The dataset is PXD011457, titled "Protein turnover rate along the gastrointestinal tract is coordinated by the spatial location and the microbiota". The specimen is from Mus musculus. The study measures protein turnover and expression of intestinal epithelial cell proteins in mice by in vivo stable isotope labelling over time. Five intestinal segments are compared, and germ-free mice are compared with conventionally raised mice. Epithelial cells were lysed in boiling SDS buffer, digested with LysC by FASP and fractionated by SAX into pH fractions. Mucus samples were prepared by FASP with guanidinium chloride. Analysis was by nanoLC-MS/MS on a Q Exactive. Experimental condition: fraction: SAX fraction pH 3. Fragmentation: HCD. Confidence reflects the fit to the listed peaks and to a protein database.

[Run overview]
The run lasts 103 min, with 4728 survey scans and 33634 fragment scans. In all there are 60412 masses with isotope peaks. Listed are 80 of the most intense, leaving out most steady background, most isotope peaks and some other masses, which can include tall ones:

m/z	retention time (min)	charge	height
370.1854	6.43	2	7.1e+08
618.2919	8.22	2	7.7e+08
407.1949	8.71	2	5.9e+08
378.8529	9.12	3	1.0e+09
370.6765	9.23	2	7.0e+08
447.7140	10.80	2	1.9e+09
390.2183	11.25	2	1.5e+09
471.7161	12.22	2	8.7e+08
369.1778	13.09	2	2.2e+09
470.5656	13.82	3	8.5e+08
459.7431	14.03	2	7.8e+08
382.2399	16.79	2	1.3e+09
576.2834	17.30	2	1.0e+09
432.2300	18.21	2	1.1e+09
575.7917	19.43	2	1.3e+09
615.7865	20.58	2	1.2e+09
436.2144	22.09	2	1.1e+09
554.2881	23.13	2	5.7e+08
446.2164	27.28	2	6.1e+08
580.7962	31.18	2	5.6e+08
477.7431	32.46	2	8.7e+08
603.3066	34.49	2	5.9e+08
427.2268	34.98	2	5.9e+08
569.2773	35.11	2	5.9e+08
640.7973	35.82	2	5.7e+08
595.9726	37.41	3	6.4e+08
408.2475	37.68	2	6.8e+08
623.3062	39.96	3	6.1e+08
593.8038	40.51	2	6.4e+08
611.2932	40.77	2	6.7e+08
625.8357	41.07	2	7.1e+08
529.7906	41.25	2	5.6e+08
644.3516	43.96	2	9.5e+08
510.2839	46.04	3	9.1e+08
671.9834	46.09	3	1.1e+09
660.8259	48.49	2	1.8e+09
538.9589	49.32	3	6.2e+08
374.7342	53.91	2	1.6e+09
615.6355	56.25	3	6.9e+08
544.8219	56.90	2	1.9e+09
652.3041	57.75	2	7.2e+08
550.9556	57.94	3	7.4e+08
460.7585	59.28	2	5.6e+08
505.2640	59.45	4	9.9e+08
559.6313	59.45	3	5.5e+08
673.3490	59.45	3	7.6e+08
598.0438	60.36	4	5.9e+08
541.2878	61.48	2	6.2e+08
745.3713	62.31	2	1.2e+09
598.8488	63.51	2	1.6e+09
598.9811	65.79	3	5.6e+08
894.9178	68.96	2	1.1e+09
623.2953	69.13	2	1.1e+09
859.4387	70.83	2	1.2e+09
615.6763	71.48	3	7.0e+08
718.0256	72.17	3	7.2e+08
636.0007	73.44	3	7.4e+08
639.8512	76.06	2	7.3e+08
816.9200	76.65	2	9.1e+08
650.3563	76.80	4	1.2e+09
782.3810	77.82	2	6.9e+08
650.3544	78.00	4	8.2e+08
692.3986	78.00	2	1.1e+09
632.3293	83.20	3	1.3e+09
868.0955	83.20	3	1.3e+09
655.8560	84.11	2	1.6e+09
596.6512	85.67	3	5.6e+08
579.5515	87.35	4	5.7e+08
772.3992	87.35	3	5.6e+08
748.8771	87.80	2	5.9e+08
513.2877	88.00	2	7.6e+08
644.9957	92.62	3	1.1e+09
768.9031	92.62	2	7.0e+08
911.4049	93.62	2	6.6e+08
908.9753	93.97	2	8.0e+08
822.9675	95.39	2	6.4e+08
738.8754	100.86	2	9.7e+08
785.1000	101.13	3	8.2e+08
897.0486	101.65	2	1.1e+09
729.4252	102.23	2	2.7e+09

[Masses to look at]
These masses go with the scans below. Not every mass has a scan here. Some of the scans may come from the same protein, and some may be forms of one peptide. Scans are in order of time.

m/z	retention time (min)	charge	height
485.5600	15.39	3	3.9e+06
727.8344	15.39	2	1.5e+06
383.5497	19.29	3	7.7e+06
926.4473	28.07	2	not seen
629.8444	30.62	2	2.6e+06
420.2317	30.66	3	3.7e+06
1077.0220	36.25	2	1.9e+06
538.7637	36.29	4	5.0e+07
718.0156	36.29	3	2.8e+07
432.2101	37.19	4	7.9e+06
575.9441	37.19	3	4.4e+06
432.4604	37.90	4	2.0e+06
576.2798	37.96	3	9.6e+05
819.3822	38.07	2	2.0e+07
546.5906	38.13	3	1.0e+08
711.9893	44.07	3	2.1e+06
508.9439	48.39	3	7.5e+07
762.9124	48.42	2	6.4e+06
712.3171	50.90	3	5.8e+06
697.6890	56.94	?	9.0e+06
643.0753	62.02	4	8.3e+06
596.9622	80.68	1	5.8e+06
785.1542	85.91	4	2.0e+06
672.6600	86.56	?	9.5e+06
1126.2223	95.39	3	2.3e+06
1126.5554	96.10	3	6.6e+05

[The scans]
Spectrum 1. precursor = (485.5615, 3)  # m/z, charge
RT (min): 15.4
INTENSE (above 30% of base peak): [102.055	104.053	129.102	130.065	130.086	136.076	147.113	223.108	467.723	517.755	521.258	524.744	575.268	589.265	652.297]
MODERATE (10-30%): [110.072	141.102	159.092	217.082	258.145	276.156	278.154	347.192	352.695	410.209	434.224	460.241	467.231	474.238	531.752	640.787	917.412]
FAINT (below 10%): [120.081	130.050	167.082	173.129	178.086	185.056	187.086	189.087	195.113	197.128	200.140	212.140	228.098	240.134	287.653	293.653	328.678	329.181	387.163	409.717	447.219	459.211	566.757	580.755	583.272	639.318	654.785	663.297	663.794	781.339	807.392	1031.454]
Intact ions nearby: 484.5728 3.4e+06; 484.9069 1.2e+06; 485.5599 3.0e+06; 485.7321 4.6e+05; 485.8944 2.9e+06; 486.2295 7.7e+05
Best candidate: DDRIRYDNEMK
Posterior probability: 99%
Peak identities:
147.113,y1
278.154,y2
447.219,y10+++
387.163,b3
328.678,b5++
410.209,b6++
467.723,b7++
524.744,b8++
589.265,b9++
654.785,b10++
129.102,y1-H2O
130.086,y1-NH3
639.318,b5-NH3
917.412,b7-NH3
459.211,b7-NH3++
1031.454,b8-NH3
580.755,b9-NH3++
102.055,imm(E)
104.053,imm(M)
136.076,imm(Y)

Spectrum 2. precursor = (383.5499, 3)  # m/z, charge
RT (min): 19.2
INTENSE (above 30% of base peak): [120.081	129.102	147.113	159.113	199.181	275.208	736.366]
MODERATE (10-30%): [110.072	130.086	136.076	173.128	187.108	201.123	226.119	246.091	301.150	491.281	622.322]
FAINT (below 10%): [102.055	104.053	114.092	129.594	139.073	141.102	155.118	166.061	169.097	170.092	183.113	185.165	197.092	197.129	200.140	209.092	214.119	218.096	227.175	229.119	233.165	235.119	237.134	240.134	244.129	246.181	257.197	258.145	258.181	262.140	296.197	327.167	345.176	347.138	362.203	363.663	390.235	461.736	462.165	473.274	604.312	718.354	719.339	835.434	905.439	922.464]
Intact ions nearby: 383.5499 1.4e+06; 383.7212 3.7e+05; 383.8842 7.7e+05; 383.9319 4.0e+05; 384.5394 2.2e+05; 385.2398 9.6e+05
Best candidate: ILSVNMTDKK
Posterior probability: 99%
Peak identities:
147.113,y1
275.208,y2
390.235,y3
491.281,y4
622.322,y5
736.366,y6
835.434,y7
922.464,y8
461.736,y8++
227.175,b2
129.102,y1-H2O
130.086,y1-NH3
257.197,y2-H2O
258.181,y2-NH3
129.594,y2-NH3++
187.108,y3-NH3++
473.274,y4-H2O
604.312,y5-H2O
718.354,y6-H2O
719.339,y6-NH3
905.439,y8-NH3
296.197,b3-H2O
199.181,a2
301.150,internal SVN
327.167,internal TDK-H2O
345.176,internal TDK
347.138,internal NMT
462.165,internal NMTD
104.053,imm(M)

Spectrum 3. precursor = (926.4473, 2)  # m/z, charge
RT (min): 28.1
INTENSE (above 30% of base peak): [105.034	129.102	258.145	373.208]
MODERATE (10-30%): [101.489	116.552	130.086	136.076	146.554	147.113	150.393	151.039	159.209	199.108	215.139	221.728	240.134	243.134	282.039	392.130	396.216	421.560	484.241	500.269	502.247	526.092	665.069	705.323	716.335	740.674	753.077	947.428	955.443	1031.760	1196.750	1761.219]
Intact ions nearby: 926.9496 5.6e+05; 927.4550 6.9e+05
Best candidate: KEIEELYTNTEEPEK
Posterior probability: 90%
Peak identities:
147.113,y1
373.208,y3
502.247,y4
947.428,y8
258.145,b2
500.269,b4
129.102,y1-H2O
130.086,y1-NH3
484.241,y4-H2O
240.134,b2-H2O
136.076,imm(Y)

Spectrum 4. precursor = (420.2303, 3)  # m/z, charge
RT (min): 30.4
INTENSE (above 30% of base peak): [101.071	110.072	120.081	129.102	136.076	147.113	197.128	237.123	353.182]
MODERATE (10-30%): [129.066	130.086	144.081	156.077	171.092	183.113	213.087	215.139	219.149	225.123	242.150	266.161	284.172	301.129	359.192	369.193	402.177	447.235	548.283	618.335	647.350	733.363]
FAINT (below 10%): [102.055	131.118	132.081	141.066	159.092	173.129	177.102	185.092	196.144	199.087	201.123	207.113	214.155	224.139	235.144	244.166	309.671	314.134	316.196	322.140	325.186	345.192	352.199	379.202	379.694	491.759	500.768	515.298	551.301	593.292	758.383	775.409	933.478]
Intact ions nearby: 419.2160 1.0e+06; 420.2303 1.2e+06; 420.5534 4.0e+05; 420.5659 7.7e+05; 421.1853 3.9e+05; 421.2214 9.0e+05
Best candidate: ELQLQVTYHK
Posterior probability: 99%
Peak identities:
147.113,y1
284.172,y2
447.235,y3
548.283,y4
647.350,y5
775.409,y6
129.102,y1-H2O
130.086,y1-NH3
266.161,y2-H2O
758.383,y6-NH3
379.202,y6-H2O++
379.694,y6-NH3++
225.123,b2-H2O
353.182,b3-H2O
102.055,a1
215.139,a2
402.177,internal TYH
101.071,imm(Q)
110.072,imm(H)
136.076,imm(Y)

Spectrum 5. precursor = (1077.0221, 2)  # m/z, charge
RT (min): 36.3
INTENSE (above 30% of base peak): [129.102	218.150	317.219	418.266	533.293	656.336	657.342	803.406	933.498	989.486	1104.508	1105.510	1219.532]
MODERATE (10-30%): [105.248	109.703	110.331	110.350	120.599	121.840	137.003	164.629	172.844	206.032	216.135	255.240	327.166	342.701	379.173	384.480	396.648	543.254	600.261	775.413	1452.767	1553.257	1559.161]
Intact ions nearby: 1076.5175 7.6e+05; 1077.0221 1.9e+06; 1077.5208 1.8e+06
Best candidate: EARGELFWDDGQSKDTVAK via the M+1 peak
Posterior probability: 99%
Peak identities:
218.150,y2
317.219,y3
418.266,y4
533.293,y5
933.498,y9
543.254,b5
656.336,b6
803.406,b7
989.486,b8
1104.508,b9
1219.532,b10
129.102,y1-H2O
775.413,a7
216.135,internal SK
657.342,b6 isotope
1105.510,b9 isotope

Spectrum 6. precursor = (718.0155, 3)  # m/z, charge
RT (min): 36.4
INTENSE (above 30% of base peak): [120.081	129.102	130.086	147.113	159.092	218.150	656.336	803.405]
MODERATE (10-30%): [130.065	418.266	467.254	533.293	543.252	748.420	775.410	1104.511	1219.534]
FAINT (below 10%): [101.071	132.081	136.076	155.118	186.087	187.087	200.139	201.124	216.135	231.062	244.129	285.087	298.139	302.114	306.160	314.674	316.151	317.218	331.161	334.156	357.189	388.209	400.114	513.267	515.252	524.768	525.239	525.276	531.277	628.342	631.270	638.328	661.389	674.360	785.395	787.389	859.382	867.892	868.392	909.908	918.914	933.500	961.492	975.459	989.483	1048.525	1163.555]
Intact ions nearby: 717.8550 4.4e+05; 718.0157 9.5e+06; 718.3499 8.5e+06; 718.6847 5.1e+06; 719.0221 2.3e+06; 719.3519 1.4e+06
Best candidate: EARGELFWDDGQSKDTVAK
Posterior probability: 99%
Peak identities:
147.113,y1
218.150,y2
317.218,y3
418.266,y4
533.293,y5
661.389,y6
748.420,y7
933.500,y9
467.254,y9++
1048.525,y10
524.768,y10++
1163.555,y11
357.189,b3
543.252,b5
656.336,b6
803.405,b7
989.483,b8
1104.511,b9
1219.534,b10
867.892,b15++
129.102,y1-H2O
130.086,y1-NH3
200.139,y2-H2O
201.124,y2-NH3
525.239,b5-H2O
638.328,b6-H2O
785.395,b7-H2O
859.382,b15-NH3++
909.908,b16-NH3++
628.342,a6
775.410,a7
961.492,a8
186.087,internal GQ
216.135,internal SK
231.062,internal DD
244.129,internal KD
298.139,internal DTV-H2O
302.114,internal WD
306.160,internal FW-CO
316.151,internal DTV
331.161,internal SKD
334.156,internal FW
101.071,imm(Q)
120.081,imm(F)
159.092,imm(W)
868.392,b15++ isotope

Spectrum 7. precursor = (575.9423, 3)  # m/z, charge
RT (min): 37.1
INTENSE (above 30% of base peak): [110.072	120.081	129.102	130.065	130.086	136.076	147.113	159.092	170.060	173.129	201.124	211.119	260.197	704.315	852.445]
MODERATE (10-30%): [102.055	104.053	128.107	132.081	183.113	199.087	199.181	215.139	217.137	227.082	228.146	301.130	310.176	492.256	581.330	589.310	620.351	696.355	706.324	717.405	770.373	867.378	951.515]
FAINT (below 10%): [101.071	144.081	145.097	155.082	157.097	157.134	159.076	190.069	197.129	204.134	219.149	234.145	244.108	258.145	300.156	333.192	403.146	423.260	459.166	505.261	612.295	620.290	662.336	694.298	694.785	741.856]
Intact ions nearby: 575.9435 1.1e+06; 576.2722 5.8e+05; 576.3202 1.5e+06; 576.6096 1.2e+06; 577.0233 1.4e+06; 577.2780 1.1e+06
Best candidate: WGMFSRDEPPGYRK
Posterior probability: 90%
Peak identities:
147.113,y1
620.351,y5
717.405,y6
741.856,y12++
770.373,y13++
244.108,b2
129.102,y1-H2O
130.086,y1-NH3
102.055,imm(E)
104.053,imm(M)
120.081,imm(F)
136.076,imm(Y)
159.092,imm(W)

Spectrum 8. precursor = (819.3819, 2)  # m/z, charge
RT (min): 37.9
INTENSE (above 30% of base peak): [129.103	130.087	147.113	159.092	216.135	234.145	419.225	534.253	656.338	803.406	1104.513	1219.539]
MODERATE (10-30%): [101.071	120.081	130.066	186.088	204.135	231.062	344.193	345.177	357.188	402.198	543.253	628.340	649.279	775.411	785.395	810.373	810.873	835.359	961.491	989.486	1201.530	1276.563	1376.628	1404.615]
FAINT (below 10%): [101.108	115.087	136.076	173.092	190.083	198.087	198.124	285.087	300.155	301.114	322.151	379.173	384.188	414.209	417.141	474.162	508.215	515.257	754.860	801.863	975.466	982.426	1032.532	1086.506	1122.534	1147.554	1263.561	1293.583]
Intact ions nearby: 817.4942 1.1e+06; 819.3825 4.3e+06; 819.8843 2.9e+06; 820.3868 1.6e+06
Relative to scan 6, the neutral mass is about 514.28 Da lighter. Shared peaks include scan 6's b3, b5, b6, b7, b8, b9, b10 and y1. Shifted by that mass: scan 6's y7 to 234.145 (y2 here), y9 to 419.225 (y4 here), y10 to 534.253 (y5 here), y11 to 649.279 (y6 here).
Best candidate: EARGELFWDDGQSK
Posterior probability: 99%
Peak identities:
147.113,y1
234.145,y2
419.225,y4
534.253,y5
649.279,y6
835.359,y7
982.426,y8
754.860,y13++
357.188,b3
414.209,b4
543.253,b5
656.338,b6
803.406,b7
989.486,b8
1104.513,b9
1219.539,b10
1276.563,b11
1404.615,b12
129.103,y1-H2O
130.087,y1-NH3
216.135,y2-H2O
344.193,y3-H2O
345.177,y3-NH3
1263.561,y11-H2O
785.395,b7-H2O
1086.506,b9-H2O
1201.530,b10-H2O
173.092,a2
515.257,a5
628.340,a6
775.411,a7
961.491,a8
1376.628,a12
810.373,precursor-H2O++
810.873,precursor-NH3++
186.088,internal GQ
231.062,internal DD
300.155,internal GEL
301.114,internal DGQ
417.141,internal WDD
474.162,internal WDDG
101.071,imm(Q)
101.108,imm(K)
120.081,imm(F)
159.092,imm(W)

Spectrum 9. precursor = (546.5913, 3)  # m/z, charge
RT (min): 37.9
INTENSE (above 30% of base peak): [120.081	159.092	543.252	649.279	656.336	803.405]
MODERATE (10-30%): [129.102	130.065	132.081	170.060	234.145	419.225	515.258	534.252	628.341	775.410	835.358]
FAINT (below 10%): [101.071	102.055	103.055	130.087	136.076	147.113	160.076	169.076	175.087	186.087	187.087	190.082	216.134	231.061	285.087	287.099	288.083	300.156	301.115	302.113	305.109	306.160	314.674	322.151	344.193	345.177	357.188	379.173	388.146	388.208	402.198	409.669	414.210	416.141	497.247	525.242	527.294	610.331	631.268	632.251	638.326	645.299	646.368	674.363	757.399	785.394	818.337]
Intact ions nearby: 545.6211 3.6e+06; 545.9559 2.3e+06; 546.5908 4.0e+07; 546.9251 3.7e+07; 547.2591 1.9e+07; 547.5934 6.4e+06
The same neutral mass as scan 8, in a different charge state and at about the same time. Shared peaks include scan 8's b6, b7, y1, y2, y4, y5, y6 and y7.
Best candidate: EARGELFWDDGQSK
Posterior probability: 99%
Peak identities:
147.113,y1
234.145,y2
419.225,y4
534.252,y5
649.279,y6
835.358,y7
357.188,b3
414.210,b4
543.252,b5
656.336,b6
803.405,b7
129.102,y1-H2O
130.087,y1-NH3
216.134,y2-H2O
344.193,y3-H2O
345.177,y3-NH3
631.268,y6-H2O
632.251,y6-NH3
818.337,y7-NH3
409.669,y7-NH3++
525.242,b5-H2O
638.326,b6-H2O
785.394,b7-H2O
102.055,a1
515.258,a5
628.341,a6
775.410,a7
186.087,internal GQ
231.061,internal DD
288.083,internal DDG
300.156,internal GEL
301.115,internal DGQ
302.113,internal WD
388.146,internal DGQS
416.141,internal DDGQ
101.071,imm(Q)
120.081,imm(F)
159.092,imm(W)

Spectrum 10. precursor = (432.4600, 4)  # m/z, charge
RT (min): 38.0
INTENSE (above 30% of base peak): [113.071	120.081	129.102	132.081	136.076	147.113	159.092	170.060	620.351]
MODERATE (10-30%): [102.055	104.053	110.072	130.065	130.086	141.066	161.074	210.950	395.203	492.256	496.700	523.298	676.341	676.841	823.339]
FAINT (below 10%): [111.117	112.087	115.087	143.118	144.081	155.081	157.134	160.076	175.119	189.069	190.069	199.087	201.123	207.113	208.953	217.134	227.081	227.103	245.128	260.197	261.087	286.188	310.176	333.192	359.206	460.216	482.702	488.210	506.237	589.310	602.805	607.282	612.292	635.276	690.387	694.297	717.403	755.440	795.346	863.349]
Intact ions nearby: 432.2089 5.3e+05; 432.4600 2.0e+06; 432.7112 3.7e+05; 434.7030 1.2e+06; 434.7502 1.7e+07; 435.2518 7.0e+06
Best candidate: WGMFSRDEPPGYRK via the M+1 peak
Posterior probability: 90%
Peak identities:
147.113,y1
523.298,y4
620.351,y5
717.403,y6
359.206,y6++
602.805,y10++
676.341,y11++
129.102,y1-H2O
130.086,y1-NH3
286.188,y2-NH3
863.349,b7-NH3
496.700,b8-NH3++
488.210,internal SRDE
506.237,internal FSRD
102.055,imm(E)
104.053,imm(M)
112.087,imm(R-NH3)
120.081,imm(F)
136.076,imm(Y)
159.092,imm(W)
676.841,y11++ isotope

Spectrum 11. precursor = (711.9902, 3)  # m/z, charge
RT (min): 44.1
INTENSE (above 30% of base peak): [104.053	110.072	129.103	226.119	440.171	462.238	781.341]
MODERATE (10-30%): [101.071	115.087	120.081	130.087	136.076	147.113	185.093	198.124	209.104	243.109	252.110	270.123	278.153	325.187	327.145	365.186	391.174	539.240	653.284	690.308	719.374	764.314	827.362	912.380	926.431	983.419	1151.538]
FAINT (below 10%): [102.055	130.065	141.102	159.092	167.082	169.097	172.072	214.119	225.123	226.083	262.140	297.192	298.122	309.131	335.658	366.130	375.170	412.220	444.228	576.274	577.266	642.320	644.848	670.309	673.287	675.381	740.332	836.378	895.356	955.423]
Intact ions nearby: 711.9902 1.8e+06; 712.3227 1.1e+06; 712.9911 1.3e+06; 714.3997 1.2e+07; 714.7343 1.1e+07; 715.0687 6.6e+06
Best candidate: HNGMVNQMAPQVSYDPSMK
Posterior probability: 99%
Peak identities:
147.113,y1
278.153,y2
365.186,y3
462.238,y4
577.266,y5
740.332,y6
827.362,y7
926.431,y8
1151.538,y10
576.274,y10++
252.110,b2
309.131,b3
440.171,b4
539.240,b5
270.123,b5++
653.284,b6
327.145,b6++
781.341,b7
391.174,b7++
912.380,b8
983.419,b9
129.103,y1-H2O
130.087,y1-NH3
444.228,y4-H2O
764.314,b7-NH3
895.356,b8-NH3
955.423,a9
141.102,internal AP-CO
167.082,internal PS-H2O
169.097,internal AP
172.072,internal NG
185.093,internal PS
198.124,internal PQ-CO
214.119,internal VN
226.119,internal PQ
243.109,internal NQ
325.187,internal PQV
366.130,internal SYD
412.220,internal PQVS
690.308,internal PQVSYD
101.071,imm(Q)
104.053,imm(M)
110.072,imm(H)
136.076,imm(Y)

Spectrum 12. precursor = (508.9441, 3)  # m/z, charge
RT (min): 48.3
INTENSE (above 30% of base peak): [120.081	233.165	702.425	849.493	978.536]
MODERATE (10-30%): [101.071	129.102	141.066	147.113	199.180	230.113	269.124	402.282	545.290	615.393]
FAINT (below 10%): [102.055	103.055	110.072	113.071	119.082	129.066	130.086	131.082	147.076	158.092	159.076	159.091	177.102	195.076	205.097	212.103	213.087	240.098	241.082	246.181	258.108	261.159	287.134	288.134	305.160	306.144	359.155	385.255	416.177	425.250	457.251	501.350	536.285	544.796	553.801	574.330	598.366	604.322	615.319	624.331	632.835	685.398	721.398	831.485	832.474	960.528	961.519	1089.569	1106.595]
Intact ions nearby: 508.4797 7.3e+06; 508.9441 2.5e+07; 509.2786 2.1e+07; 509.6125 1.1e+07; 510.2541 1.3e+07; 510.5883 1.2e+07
Best candidate: IFGTQEFSNVRVK
Posterior probability: 99%
Peak identities:
147.113,y1
246.181,y2
402.282,y3
501.350,y4
615.393,y5
702.425,y6
849.493,y7
425.250,y7++
978.536,y8
1106.595,y9
553.801,y9++
604.322,y10++
632.835,y11++
261.159,b2
129.102,y1-H2O
130.086,y1-NH3
385.255,y3-NH3
598.366,y5-NH3
685.398,y6-NH3
831.485,y7-H2O
832.474,y7-NH3
960.528,y8-H2O
1089.569,y9-NH3
544.796,y9-H2O++
545.290,y9-NH3++
233.165,a2
131.082,internal GT-CO
141.066,internal GT-H2O
159.076,internal GT
177.102,internal FG-CO
205.097,internal FG
212.103,internal TQ-H2O
230.113,internal TQ
240.098,internal QE-H2O
258.108,internal QE
269.124,internal GTQ-H2O
287.134,internal GTQ
288.134,internal FGT-H2O
306.144,internal FGT
359.155,internal TQE
416.177,internal GTQE
457.251,internal SNVR
101.071,imm(Q)
102.055,imm(E)
120.081,imm(F)

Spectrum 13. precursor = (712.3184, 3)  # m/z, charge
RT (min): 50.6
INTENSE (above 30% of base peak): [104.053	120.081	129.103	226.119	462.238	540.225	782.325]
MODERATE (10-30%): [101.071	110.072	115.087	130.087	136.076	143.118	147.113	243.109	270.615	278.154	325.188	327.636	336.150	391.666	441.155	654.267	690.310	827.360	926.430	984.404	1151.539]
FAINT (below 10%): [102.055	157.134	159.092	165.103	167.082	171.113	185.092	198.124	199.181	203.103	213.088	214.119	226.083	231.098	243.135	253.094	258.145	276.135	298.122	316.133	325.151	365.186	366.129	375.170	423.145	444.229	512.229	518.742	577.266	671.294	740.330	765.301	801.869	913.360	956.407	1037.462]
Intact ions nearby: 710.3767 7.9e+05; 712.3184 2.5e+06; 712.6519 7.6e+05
Relative to scan 11, the neutral mass is about 0.98 Da heavier. Shared peaks include that scan's y2, y3, y4, y5, y6, y7, y8 and y10. Shifted by that mass, divided by the ion's charge: that scan's b2 to 253.094, b4 to 441.155, b5 to 540.225, b5++ to 270.615, b6 to 654.267.
Best candidate: HN[+0.9840]GMVNQMAPQVSYDPSMK
Posterior probability: 98%
Peak identities:
147.113,y1
278.154,y2
365.186,y3
462.238,y4
577.266,y5
740.330,y6
827.360,y7
926.430,y8
1151.539,y10
253.094,b2
441.155,b4
540.225,b5
270.615,b5++
654.267,b6
327.636,b6++
782.325,b7
391.666,b7++
913.360,b8
984.404,b9
129.103,y1-H2O
130.087,y1-NH3
444.229,y4-H2O
1037.462,y9-NH3
518.742,y9-H2O++
423.145,b4-H2O
765.301,b7-NH3
512.229,a5
956.407,a9
167.082,internal PS-H2O
185.092,internal PS
198.124,internal PQ-CO
213.088,internal DP
214.119,internal VN
226.119,internal PQ
243.109,internal NQ
298.122,internal PSM-H2O
316.133,internal PSM
325.188,internal PQV
366.129,internal SYD
690.310,internal PQVSYD
101.071,imm(Q)
104.053,imm(M)
110.072,imm(H)
136.076,imm(Y)

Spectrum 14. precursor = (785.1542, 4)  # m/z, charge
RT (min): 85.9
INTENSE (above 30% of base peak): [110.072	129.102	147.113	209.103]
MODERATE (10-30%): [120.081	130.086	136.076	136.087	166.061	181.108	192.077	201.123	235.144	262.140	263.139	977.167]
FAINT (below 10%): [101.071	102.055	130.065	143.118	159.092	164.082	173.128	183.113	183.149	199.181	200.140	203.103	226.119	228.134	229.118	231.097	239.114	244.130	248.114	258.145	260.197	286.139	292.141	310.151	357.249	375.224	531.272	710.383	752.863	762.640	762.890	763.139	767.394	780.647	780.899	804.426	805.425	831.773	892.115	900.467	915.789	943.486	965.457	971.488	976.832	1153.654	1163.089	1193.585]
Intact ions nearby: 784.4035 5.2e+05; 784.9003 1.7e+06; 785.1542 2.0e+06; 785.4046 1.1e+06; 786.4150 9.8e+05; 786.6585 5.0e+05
Best candidate: AHTEGSTVVRPLLHEFVSDRETWNIDK via the M+1 peak
Posterior probability: 60%
Close rivals: other, 40%
Peak identities:
147.113,y1
262.140,y2
375.224,y3
531.272,y8++
976.832,y25+++
209.103,b2
310.151,b3
129.102,y1-H2O
130.086,y1-NH3
244.130,y2-H2O
292.141,b3-H2O
805.425,b15-H2O++
181.108,a2
780.647,precursor-NH3++++
173.128,internal TV-CO
183.113,internal TV-H2O
200.140,internal NI-CO
201.123,internal TV
203.103,internal TE-CO
228.134,internal NI
229.118,internal ID
231.097,internal TE
239.114,internal HT
102.055,imm(E)
110.072,imm(H)
120.081,imm(F)
159.092,imm(W)
780.899,precursor-NH3++++ isotope
977.167,y25+++ isotope

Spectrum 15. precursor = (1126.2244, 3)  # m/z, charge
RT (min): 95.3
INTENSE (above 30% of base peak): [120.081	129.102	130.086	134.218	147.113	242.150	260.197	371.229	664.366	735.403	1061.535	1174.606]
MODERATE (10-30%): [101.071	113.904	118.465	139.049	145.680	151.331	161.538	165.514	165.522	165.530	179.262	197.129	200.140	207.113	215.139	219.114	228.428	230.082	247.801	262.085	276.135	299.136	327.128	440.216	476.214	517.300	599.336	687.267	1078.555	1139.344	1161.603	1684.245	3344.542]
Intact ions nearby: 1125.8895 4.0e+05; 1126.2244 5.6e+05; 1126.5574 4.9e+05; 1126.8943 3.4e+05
Best candidate: FSVTQNRLDVSTLQSTYM[+15.9949]NPDNLAFQEIK via the M+1 peak
Posterior probability: 85%
Close rivals: other, 15%
Peak identities:
147.113,y1
260.197,y2
517.300,y4
664.366,y5
735.403,y6
1174.606,y10
1061.535,b9
129.102,y1-H2O
130.086,y1-NH3
371.229,y3-H2O
207.113,a2
197.129,internal TL-H2O
215.139,internal TL
219.114,internal AF
242.150,internal LQ
262.085,internal M[+15.9949]N
276.135,internal FQ
327.128,internal NPD
440.216,internal PDNL
476.214,internal AFQE
101.071,imm(Q)
120.081,imm(F)

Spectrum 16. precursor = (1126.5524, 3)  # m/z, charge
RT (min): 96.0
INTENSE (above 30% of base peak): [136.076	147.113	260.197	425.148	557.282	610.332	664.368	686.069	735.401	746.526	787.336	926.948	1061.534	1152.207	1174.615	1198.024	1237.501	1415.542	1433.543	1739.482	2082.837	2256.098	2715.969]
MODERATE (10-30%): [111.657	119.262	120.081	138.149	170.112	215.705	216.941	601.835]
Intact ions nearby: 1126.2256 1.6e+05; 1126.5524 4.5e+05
Best candidate: FSVTQNRLDVSTLQSTYM[+15.9949]N[+0.9840]PDNLAFQEIK via the M+1 peak
Posterior probability: 45%
Close rivals: FSVTQNRLDVSTLQ[+0.9840]STYM[+15.9949]NPDNLAFQEIK via the M+1 peak, 10%; other, 45%
Peak identities under the best match:
147.113,y1
260.197,y2
664.368,y5
735.401,y6
1174.615,y10
1061.534,b9
120.081,imm(F)
136.076,imm(Y)

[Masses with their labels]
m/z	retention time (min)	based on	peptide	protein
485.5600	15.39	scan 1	DDRIRYDNEMK	Tfam
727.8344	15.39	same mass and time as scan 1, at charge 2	DDRIRYDNEMK	Tfam
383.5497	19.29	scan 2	ILSVNMTDKK	Mgam
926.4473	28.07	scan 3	KEIEELYTNTEEPEK	Mgam
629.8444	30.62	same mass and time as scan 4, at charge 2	ELQLQVTYHK	Mgam
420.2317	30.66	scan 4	ELQLQVTYHK	Mgam
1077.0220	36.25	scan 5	EARGELFWDDGQSKDTVAK via the M+1 peak	Mgam
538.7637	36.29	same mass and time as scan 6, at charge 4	EARGELFWDDGQSKDTVAK	Mgam
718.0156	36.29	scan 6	EARGELFWDDGQSKDTVAK	Mgam
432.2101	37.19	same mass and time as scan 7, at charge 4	WGMFSRDEPPGYRK	Mgam
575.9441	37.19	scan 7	WGMFSRDEPPGYRK	Mgam
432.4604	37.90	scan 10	WGMFSRDEPPGYRK via the M+1 peak	Mgam
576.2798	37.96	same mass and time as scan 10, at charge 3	WGMFSRDEPPGYRK via the M+1 peak	Mgam
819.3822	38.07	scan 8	EARGELFWDDGQSK	Mgam
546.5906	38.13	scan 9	EARGELFWDDGQSK	Mgam
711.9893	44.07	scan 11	HNGMVNQMAPQVSYDPSMK	Mgam
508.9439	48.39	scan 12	IFGTQEFSNVRVK	Mgam
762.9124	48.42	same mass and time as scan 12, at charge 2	IFGTQEFSNVRVK	Mgam
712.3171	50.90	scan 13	HN[+0.9840]GMVNQMAPQVSYDPSMK	Mgam
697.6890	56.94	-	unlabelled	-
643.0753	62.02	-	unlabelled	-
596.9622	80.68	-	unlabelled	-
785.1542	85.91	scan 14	AHTEGSTVVRPLLHEFVSDRETWNIDK via the M+1 peak (uncertain)	Mgam, if the peptide is right
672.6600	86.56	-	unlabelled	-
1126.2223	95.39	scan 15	FSVTQNRLDVSTLQSTYM[+15.9949]NPDNLAFQEIK via the M+1 peak	Mgam
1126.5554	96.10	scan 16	FSVTQNRLDVSTLQSTYM[+15.9949]N[+0.9840]PDNLAFQEIK via the M+1 peak (only a guess)	Mgam, if the peptide is right

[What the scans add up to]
- Scans 2, 3, 4, 5, 6, 7, 8, 9, 10, 11, 12, 13 and 15: 9 peptides of Sucrase-isomaltase, intestinal (Mgam, A0A571BF69). These scans cover residues 1718-1736, 1773-1785, 2265-2279, 2638-2666, 2680-2698, 2800-2809, 2914-2927 and 3593-3602 of its 3616 residues. Scans 14 and 16 may belong here too.